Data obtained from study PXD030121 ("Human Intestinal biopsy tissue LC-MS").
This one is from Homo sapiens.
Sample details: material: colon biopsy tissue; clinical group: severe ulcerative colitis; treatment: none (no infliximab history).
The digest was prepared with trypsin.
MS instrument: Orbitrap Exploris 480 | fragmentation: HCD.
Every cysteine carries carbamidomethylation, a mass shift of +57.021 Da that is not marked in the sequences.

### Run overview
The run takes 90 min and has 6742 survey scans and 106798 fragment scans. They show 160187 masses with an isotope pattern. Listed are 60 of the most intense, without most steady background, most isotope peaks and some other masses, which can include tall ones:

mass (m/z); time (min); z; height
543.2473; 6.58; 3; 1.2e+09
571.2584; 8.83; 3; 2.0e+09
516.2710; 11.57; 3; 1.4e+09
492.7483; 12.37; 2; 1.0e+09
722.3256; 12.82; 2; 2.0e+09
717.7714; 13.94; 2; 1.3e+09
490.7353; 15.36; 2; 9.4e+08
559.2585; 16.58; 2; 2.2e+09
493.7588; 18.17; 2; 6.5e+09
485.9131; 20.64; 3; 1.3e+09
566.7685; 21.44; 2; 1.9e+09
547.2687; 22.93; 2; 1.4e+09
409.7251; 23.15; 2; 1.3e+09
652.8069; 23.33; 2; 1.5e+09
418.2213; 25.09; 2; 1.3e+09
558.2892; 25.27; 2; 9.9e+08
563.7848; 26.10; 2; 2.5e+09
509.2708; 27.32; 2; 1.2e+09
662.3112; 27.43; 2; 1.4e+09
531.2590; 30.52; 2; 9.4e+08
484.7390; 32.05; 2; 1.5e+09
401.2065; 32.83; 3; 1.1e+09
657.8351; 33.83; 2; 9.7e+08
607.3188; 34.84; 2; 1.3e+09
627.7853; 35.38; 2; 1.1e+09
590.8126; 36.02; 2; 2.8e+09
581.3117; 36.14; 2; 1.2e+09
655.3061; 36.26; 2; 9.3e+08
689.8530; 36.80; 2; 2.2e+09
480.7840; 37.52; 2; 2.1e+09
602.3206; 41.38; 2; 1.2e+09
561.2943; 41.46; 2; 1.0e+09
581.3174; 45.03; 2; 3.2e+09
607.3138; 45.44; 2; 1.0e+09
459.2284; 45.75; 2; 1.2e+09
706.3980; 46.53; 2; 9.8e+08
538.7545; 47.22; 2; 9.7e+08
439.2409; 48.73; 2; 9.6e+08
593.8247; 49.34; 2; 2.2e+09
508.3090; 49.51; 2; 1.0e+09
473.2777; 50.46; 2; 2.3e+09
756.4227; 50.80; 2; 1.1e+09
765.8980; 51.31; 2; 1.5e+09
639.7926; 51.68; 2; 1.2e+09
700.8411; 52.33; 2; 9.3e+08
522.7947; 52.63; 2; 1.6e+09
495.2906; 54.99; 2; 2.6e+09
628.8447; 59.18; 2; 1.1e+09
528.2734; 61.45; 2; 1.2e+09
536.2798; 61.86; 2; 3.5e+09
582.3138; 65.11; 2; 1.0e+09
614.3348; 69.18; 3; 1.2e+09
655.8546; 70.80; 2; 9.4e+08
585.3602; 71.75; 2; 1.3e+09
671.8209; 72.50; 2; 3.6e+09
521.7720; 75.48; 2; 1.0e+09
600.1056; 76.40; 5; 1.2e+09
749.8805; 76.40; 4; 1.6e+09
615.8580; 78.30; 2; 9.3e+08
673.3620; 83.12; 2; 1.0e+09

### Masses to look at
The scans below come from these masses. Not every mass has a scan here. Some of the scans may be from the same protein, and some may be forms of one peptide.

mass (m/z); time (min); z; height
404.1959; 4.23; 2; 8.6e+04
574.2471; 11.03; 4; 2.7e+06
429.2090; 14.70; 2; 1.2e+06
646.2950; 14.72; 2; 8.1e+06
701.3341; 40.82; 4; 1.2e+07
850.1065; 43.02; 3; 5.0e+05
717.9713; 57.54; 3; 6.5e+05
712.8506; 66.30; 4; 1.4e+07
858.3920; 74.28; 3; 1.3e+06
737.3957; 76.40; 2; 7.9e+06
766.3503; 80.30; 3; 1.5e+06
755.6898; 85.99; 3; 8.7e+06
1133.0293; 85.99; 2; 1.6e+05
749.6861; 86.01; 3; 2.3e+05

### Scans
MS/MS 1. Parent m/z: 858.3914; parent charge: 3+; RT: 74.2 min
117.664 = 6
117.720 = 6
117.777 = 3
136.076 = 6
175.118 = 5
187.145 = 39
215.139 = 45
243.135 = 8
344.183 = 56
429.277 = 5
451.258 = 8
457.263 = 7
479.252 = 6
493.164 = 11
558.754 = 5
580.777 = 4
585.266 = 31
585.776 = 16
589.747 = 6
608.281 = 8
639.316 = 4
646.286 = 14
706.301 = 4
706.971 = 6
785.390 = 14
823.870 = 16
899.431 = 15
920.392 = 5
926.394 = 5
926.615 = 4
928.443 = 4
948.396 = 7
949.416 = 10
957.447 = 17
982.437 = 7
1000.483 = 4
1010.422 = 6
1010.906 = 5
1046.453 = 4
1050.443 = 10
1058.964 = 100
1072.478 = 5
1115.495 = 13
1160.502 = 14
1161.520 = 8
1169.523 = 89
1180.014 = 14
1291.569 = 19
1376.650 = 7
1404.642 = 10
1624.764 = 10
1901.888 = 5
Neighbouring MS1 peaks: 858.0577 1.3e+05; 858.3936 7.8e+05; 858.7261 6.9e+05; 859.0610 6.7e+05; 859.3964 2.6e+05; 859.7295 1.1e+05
Possible peptides:
1) TLEIPGNSDPNMIPDGDFNSYVR plus a sodium ion in place of a proton (+21.982 Da), site not determined (90%)
Protein: Complement C4-A (C4A, P0C0L4) (or a close relative)
Matched peaks: y1 at 175.118, y6 at 785.390, y8 at 957.447, y9 at 1072.478, y10 at 1169.523, y10 2+ at 585.266, y14 at 1624.764, y18 2+ at 1010.422, y19 2+ at 1058.964, y20 2+ at 1115.495, y21 2+ at 1180.014, b2 at 215.139, b3 at 344.183, b4 at 457.263, b9 at 949.416, b11 at 1160.502, b12 at 1291.569, b13 at 1404.642, y19-NH3 2+ at 1050.443, a2 at 187.145, a13 at 1376.650, int(LE) at 243.135, int(PGNSD[Cation:Na]) at 493.164, imm(Y) at 136.076

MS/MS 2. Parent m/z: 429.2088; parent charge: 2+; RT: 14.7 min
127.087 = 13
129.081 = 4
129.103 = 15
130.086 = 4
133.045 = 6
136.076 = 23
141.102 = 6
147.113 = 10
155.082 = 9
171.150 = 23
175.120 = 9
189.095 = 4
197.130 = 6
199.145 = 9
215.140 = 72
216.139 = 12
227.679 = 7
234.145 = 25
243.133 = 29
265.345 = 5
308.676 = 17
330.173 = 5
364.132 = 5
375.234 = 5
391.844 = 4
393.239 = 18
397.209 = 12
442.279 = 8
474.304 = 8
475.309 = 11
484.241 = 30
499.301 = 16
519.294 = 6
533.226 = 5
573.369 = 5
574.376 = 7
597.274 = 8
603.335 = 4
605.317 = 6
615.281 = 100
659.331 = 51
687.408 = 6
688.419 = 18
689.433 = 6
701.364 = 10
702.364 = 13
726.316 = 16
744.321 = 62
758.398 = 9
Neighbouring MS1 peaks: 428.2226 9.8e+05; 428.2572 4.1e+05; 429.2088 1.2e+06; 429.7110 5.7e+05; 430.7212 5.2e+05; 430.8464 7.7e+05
Possible peptides:
1) LEMSYSK (99%)
Protein: UDP-N-acetylglucosamine--dolichyl-phosphate N-acetylglucosaminephosphotransferase (DPAGT1, Q9H3H5)
Matched peaks: y1 at 147.113, y2 at 234.145, y3 at 397.209, y4 at 484.241, y5 at 615.281, y6 at 744.321, b2 at 243.133, y1-H2O at 129.103, y1-NH3 at 130.086, y5-H2O at 597.274, y6-H2O at 726.316, a2 at 215.140, imm(Y) at 136.076

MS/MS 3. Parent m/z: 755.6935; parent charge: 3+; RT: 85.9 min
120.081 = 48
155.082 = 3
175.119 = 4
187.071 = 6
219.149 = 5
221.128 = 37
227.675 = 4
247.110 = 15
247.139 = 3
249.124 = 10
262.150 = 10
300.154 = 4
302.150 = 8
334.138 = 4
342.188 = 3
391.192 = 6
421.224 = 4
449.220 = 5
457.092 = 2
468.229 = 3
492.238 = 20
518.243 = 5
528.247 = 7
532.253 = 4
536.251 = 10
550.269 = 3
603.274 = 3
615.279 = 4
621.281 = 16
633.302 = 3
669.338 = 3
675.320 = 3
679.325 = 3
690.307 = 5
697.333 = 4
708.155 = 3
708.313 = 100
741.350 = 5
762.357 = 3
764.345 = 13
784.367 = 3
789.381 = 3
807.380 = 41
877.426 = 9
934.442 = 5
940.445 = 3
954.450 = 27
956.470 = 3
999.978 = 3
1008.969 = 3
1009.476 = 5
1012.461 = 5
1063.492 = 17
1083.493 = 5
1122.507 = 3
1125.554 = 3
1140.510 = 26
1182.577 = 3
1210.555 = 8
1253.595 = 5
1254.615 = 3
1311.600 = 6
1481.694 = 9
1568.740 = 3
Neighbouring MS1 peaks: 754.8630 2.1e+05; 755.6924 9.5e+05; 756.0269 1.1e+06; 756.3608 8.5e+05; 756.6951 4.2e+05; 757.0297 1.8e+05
Possible peptides:
1) TFPGFFSPMLGEFVSETESR (99%)
Protein: Fibrinogen alpha chain (FGA, P02671)
Matched peaks: y1 at 175.119, y2 at 262.150, y3 at 391.192, y4 at 492.238, y5 at 621.281, y6 at 708.313, y7 at 807.380, y8 at 954.450, y9 at 1083.493, y10 at 1140.510, y11 at 1253.595, y13 at 1481.694, y13 2+ at 741.350, y14 at 1568.740, y18 2+ at 1008.969, b2 at 249.124, b5 at 550.269, b6 at 697.333, b7 at 784.367, b9 at 1012.461, b10 at 1125.554, b11 at 1182.577, b12 at 1311.600, y5-H2O at 603.274, y6-H2O at 690.307, y7-H2O at 789.381, y10-H2O at 1122.507, y18-H2O 2+ at 999.978, b5-H2O at 532.253, b6-H2O at 679.325, a2 at 221.128, a6 at 669.338, int(PG) at 155.082, int(GE) at 187.071, int(LGE) at 300.154, int(FPG) at 302.150, int(GEF) at 334.138, int(FPGF) at 449.220, int(PMLGE) at 528.247, int(PGFFS) at 536.251, int(PGFFSP) at 633.302, int(PMLGEF) at 675.320, imm(F) at 120.081, y18 2+ 13C at 1009.476

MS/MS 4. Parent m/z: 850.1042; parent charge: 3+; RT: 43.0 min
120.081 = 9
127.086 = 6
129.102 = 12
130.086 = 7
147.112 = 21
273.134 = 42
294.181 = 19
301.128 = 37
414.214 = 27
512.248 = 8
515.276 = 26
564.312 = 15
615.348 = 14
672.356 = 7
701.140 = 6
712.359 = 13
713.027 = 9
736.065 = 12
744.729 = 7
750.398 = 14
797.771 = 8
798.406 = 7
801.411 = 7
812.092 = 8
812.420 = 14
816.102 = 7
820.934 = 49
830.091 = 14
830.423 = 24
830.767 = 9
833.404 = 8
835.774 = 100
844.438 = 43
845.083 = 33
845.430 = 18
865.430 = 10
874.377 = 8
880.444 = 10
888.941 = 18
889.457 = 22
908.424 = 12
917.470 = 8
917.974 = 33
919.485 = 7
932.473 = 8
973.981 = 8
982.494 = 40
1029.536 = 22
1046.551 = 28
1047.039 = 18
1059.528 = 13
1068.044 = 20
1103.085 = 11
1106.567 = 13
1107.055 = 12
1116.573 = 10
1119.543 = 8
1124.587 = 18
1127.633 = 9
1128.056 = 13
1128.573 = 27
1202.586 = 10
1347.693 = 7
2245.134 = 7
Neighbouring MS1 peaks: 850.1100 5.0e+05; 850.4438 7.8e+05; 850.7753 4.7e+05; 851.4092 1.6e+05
Possible peptides:
1) NWLK[Carbamyl]EGHPVTSEPSRPEPAVFK (40%)
Protein: Thiosulfate sulfurtransferase (TST, Q16762), if the peptide is right
Matched peaks: y1 at 147.112, y2 at 294.181, y10 2+ at 564.312, y12 2+ at 672.356, y15 2+ at 820.934, y16 2+ at 889.457, y17 2+ at 917.974, y18 2+ at 982.494, y19 2+ at 1068.044, y20 2+ at 1124.587, y21 3+ at 812.092, b2 at 301.128, b3 at 414.214, b20 2+ at 1128.056, y1-H2O at 129.102, y1-NH3 at 130.086, y15-NH3 2+ at 812.420, y18-NH3 2+ at 973.981, y19-NH3 2+ at 1059.528, b20-NH3 2+ at 1119.543, a2 at 273.134, imm(F) at 120.081

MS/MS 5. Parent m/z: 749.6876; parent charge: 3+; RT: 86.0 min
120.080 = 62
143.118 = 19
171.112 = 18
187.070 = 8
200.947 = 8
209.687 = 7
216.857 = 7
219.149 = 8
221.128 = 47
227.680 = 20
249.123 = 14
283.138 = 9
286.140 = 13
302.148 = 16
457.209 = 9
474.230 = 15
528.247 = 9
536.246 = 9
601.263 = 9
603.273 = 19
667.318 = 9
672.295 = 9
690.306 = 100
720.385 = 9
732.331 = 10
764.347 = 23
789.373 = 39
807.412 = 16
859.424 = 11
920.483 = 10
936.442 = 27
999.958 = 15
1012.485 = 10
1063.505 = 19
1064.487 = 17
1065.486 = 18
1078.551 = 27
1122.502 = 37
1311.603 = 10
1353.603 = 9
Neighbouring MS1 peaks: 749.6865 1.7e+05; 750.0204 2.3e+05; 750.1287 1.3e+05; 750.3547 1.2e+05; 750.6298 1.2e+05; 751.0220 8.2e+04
Possible peptides:
1) TFPGFFSPMLGEFVSET[Dehydrated]ESR (20%)
2) TFPGFFSPMLGEFVSETES[Dehydrated]R (10%)
3) TFPGFFSPMLGEFVSETE[Dehydrated]SR (10%)
Protein: Fibrinogen alpha chain (FGA, P02671), if the peptide is right
Matched peaks for the first candidate: y4 at 474.230, y5 at 603.273, y6 at 690.306, y7 at 789.373, y8 at 936.442, y9 at 1065.486, y10 at 1122.502, y18 2+ at 999.958, b2 at 249.123, b12 at 1311.603, y4-NH3 at 457.209, y6-H2O at 672.295, y19-H2O 2+ at 1064.487, a2 at 221.128, int(LG-CO) at 143.118, int(LG) at 171.112, int(GE) at 187.070, int(FPG) at 302.148, int(PMLGE) at 528.247, int(PGFFS) at 536.246, imm(F) at 120.080

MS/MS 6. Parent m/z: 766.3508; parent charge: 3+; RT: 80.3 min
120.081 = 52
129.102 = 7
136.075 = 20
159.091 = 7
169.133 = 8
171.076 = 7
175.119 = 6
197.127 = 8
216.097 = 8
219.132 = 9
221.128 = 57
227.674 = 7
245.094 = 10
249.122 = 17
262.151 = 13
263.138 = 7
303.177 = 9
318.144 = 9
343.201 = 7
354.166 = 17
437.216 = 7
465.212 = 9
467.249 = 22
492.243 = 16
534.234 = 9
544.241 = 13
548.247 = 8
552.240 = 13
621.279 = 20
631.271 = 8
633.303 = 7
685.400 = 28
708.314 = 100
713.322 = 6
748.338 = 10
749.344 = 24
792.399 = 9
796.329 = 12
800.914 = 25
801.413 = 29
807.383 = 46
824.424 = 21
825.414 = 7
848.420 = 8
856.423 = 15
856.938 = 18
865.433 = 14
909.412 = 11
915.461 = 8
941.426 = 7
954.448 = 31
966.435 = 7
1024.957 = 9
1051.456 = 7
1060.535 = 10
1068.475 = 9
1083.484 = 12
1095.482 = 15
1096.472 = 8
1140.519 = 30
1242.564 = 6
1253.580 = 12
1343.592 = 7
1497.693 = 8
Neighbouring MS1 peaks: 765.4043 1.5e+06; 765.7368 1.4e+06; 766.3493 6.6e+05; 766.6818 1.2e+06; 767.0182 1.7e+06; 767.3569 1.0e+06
Possible peptides:
1) TFP[Oxidation]GFFSPM[Oxidation]LGEFVSETESR (45%)
2) TFP[Oxidation]GFFSP[Oxidation]MLGEFVSETESR (30%)
Protein: Fibrinogen alpha chain (FGA, P02671), if the peptide is right
Matched peaks for the first candidate: y1 at 175.119, y2 at 262.151, y4 at 492.243, y5 at 621.279, y6 at 708.314, y7 at 807.383, y8 at 954.448, y9 at 1083.484, y10 at 1140.519, y11 at 1253.580, y13 at 1497.693, y13 2+ at 749.344, y18 2+ at 1024.957, b2 at 249.122, b6 at 713.322, b12 at 1343.592, b5-H2O at 548.247, a2 at 221.128, int(P[Oxidation]G) at 171.076, int(PM[Oxidation]) at 245.094, int(FP[Oxidation]G) at 318.144, int(FP[Oxidation]GF) at 465.212, int(PM[Oxidation]LGE) at 544.241, int(P[Oxidation]GFFS) at 552.240, imm(F) at 120.081

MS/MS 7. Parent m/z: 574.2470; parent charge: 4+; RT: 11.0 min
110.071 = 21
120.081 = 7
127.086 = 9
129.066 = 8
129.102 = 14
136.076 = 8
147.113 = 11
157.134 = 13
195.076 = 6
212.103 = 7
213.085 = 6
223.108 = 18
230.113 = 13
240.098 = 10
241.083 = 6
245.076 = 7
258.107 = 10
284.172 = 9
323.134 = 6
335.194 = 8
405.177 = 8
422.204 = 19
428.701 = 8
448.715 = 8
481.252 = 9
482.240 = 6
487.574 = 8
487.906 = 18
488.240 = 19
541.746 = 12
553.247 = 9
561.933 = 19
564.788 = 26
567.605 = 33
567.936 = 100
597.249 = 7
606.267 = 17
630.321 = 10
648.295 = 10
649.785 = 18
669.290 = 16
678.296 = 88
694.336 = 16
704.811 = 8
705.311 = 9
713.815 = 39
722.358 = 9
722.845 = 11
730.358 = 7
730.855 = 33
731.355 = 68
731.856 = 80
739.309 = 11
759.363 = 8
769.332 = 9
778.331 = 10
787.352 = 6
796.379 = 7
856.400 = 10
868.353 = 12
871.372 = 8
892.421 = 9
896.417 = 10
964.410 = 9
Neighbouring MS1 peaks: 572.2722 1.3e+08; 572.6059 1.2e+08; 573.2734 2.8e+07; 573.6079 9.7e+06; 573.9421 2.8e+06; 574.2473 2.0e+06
Possible peptides:
1) SYK[Carbamyl]MADEAGSEADHEGTHSTK (60%)
2) [Carbamyl]-SYKMADEAGSEADHEGTHSTK (25%)
Protein: Fibrinogen alpha chain (FGA, P02671)
Matched peaks for the first candidate: y1 at 147.113, y3 at 335.194, y6 at 630.321, y7 at 759.363, y8 at 896.417, y8 2+ at 448.715, y10 2+ at 541.746, y11 2+ at 606.267, y12 2+ at 649.785, y13 2+ at 678.296, y14 2+ at 713.815, y15 2+ at 778.331, y17 2+ at 871.372, b3 at 422.204, b4 at 553.247, b6 at 739.309, b7 at 868.353, y1-H2O at 129.102, y13-H2O 2+ at 669.290, y14-H2O 2+ at 704.811, y15-H2O 2+ at 769.332, b3-NH3 at 405.177, a2 at 223.108, int(EAG-H2O) at 240.098, int(EAG) at 258.107, imm(H) at 110.071, imm(Y) at 136.076, y14-H2O 2+ 13C at 705.311

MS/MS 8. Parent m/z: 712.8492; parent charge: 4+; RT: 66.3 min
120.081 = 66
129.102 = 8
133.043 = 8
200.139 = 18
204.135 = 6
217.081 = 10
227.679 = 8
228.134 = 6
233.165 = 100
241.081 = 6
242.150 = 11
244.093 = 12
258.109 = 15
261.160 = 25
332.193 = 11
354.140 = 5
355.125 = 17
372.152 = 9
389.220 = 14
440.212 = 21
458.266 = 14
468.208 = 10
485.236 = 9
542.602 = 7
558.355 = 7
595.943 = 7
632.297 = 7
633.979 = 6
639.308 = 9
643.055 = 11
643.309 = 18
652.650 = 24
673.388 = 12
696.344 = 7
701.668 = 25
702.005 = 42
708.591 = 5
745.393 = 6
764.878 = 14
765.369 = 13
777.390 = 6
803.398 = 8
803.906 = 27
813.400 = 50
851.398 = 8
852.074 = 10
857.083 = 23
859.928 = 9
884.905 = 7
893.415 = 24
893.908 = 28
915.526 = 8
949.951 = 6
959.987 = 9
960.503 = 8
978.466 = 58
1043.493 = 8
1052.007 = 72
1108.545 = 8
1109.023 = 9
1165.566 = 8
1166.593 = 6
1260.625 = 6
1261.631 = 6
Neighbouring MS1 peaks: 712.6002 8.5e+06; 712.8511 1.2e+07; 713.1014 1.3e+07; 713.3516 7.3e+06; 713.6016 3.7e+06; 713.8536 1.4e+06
Possible peptides: none found

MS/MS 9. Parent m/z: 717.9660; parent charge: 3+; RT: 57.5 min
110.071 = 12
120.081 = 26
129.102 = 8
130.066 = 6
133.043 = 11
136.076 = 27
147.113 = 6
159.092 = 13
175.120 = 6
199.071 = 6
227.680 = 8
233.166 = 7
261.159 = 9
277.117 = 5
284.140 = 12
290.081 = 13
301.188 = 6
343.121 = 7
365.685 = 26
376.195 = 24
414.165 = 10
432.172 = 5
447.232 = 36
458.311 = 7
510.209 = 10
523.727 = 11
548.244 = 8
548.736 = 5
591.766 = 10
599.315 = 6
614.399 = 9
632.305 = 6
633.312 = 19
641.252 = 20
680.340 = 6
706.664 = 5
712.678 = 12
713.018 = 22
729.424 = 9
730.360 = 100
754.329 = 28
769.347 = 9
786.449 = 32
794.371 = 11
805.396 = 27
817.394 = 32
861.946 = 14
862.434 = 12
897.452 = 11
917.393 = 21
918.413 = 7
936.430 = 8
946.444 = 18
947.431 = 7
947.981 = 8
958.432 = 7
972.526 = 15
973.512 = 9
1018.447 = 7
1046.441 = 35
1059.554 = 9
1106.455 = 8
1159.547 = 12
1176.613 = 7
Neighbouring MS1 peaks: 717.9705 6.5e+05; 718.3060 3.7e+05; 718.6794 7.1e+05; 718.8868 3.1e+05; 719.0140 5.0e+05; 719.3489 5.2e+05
Possible peptides:
1) ADHWMLYECESPWAGGSR (90%)
Protein: Acyl-coenzyme A thioesterase 8 (ACOT8, O14734)
Matched peaks: y1 at 175.120, y4 at 376.195, y5 at 447.232, y6 at 633.312, y7 at 730.360, y7 2+ at 365.685, y8 at 817.394, y9 at 946.444, y10 at 1106.455, b4 at 510.209, b5 at 641.252, b6 at 754.329, b7 at 917.393, b8 at 1046.441, b8 2+ at 523.727, a8 at 1018.447, int(PW) at 284.140, int(EC) at 290.081, imm(H) at 110.071, imm(C(cam)) at 133.043, imm(Y) at 136.076, imm(W) at 159.092

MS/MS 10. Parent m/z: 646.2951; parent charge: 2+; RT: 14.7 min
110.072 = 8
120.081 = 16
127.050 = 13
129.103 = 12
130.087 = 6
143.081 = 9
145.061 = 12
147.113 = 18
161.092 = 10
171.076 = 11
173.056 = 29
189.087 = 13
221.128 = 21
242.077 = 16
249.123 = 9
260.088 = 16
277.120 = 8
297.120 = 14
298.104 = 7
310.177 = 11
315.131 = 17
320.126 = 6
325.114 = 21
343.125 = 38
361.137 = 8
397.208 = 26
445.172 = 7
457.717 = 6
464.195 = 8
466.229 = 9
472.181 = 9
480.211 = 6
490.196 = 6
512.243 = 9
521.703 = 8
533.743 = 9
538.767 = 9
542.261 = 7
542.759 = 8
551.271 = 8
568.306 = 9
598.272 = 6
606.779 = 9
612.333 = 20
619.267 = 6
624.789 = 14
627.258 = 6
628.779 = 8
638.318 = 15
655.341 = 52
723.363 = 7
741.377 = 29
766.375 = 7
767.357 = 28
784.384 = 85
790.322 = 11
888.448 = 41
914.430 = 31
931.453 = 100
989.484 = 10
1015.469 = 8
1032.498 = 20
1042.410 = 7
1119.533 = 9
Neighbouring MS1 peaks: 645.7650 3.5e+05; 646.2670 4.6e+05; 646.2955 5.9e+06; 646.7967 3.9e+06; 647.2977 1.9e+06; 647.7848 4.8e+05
Possible peptides:
1) GDSTFESK[Carbamyl]SYK (90%)
Protein: Fibrinogen alpha chain (FGA, P02671)
Matched peaks: y1 at 147.113, y2 at 310.177, y3 at 397.208, y4 at 568.306, y5 at 655.341, y6 at 784.384, y7 at 931.453, y7 2+ at 466.229, y8 at 1032.498, y9 at 1119.533, b2 at 173.056, b3 at 260.088, b4 at 361.137, y1-H2O at 129.103, y1-NH3 at 130.087, y5-NH3 at 638.318, y6-H2O at 766.375, y6-NH3 at 767.357, y7-NH3 at 914.430, y7-NH3 2+ at 457.717, y8-NH3 at 1015.469, b3-H2O at 242.077, b4-H2O at 343.125, b5-H2O at 490.196, a2 at 145.061, int(ST-CO) at 161.092, int(ST-H2O) at 171.076, int(ST) at 189.087, int(TF-CO) at 221.128, int(TF) at 249.123, int(FE) at 277.120, imm(F) at 120.081

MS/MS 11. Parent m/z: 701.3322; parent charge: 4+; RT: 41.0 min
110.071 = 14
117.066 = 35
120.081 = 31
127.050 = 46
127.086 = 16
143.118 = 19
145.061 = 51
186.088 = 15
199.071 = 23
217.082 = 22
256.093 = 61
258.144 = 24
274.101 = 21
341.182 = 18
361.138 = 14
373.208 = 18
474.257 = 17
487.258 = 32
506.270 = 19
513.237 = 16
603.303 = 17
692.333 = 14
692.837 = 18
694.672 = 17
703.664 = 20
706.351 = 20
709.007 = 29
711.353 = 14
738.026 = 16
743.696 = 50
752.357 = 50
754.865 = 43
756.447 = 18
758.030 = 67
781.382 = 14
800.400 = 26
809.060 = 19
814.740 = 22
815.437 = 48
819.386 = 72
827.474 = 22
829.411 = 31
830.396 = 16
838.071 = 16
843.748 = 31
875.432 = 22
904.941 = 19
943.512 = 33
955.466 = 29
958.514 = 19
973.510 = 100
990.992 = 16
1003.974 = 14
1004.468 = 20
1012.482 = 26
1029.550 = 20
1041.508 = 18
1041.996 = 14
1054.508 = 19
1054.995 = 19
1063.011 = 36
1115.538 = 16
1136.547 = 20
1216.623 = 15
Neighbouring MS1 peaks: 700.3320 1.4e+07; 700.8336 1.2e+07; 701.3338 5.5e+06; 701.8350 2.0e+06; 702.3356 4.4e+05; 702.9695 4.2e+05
Possible peptides:
1) GSESGIFTNTK[Carbamyl]ESSSHHPGIAEFPSR (90%)
Protein: Fibrinogen alpha chain (FGA, P02671)
Matched peaks: y4 at 506.270, y6 at 706.351, y9 at 973.510, y9 2+ at 487.258, y13 2+ at 711.353, y14 2+ at 754.865, y15 2+ at 819.386, y16 2+ at 904.941, y17 2+ at 955.466, y18 2+ at 1012.482, y19 2+ at 1063.011, y19 3+ at 709.007, y20 2+ at 1136.547, y20 3+ at 758.030, y22 3+ at 814.740, y23 3+ at 843.748, b2 at 145.061, b3 at 274.101, b4 at 361.138, y18-NH3 2+ at 1003.974, y19-NH3 2+ at 1054.508, b2-H2O at 127.050, b3-H2O at 256.093, b6-H2O at 513.237, a2 at 117.066, int(SE-H2O) at 199.071, int(SE) at 217.082, int(SGI) at 258.144, imm(H) at 110.071, imm(F) at 120.081, y18-NH3 2+ 13C at 1004.468

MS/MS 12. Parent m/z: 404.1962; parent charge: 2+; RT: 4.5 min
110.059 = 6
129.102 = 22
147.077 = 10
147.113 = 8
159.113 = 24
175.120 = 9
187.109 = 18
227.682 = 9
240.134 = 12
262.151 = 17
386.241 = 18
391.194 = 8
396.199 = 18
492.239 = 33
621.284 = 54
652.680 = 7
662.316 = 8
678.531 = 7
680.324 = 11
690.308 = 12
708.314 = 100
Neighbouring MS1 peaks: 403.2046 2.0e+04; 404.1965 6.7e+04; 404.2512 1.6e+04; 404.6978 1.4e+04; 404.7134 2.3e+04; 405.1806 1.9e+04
Compared with scan 3, the neutral mass is about 1457.68 Da lighter. The peaks in common include that scan's y1, y2, y3, y4, y5 and y6.
Possible peptides:
1) VSETESR (99%)
Protein: Fibrinogen alpha chain (FGA, P02671)
Matched peaks: y1 at 175.120, y2 at 262.151, y3 at 391.194, y4 at 492.239, y5 at 621.284, y6 at 708.314, b2 at 187.109, y6-H2O at 690.308, a2 at 159.113

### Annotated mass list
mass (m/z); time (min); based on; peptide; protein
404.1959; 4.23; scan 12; VSETESR; FGA
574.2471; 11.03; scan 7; SYK[Carbamyl]MADEAGSEADHEGTHSTK (site uncertain); FGA
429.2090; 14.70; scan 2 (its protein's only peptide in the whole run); LEMSYSK; DPAGT1 (rests on one peptide)
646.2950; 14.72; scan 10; GDSTFESK[Carbamyl]SYK; FGA
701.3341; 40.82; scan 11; GSESGIFTNTK[Carbamyl]ESSSHHPGIAEFPSR; FGA
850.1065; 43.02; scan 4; NWLK[Carbamyl]EGHPVTSEPSRPEPAVFK (only a guess); TST, if the peptide is right
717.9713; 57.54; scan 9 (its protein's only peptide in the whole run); ADHWMLYECESPWAGGSR; ACOT8 (rests on one peptide)
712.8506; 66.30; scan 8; unlabelled; -
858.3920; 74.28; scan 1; TLEIPGNSDPNMIPDGDFNSYVR, carrying a sodium ion in place of a proton (+21.982 Da) at an undetermined site; C4A (or a close relative)
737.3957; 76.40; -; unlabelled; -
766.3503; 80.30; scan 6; TFP[Oxidation]GFFSPM[Oxidation]LGEFVSETESR (only a guess); FGA, if the peptide is right
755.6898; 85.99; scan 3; TFPGFFSPMLGEFVSETESR; FGA
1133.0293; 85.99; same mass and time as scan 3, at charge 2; TFPGFFSPMLGEFVSETESR; FGA
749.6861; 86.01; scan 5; TFPGFFSPMLGEFVSET[Dehydrated]ESR (only a guess); FGA, if the peptide is right

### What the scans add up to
- Scans 3, 7, 10, 11 and 12: 5 peptides of Fibrinogen alpha chain (FGA, P02671). These scans cover residues 528-573 and 592-620 of its 866 residues. Scans 5 and 6 may belong here too.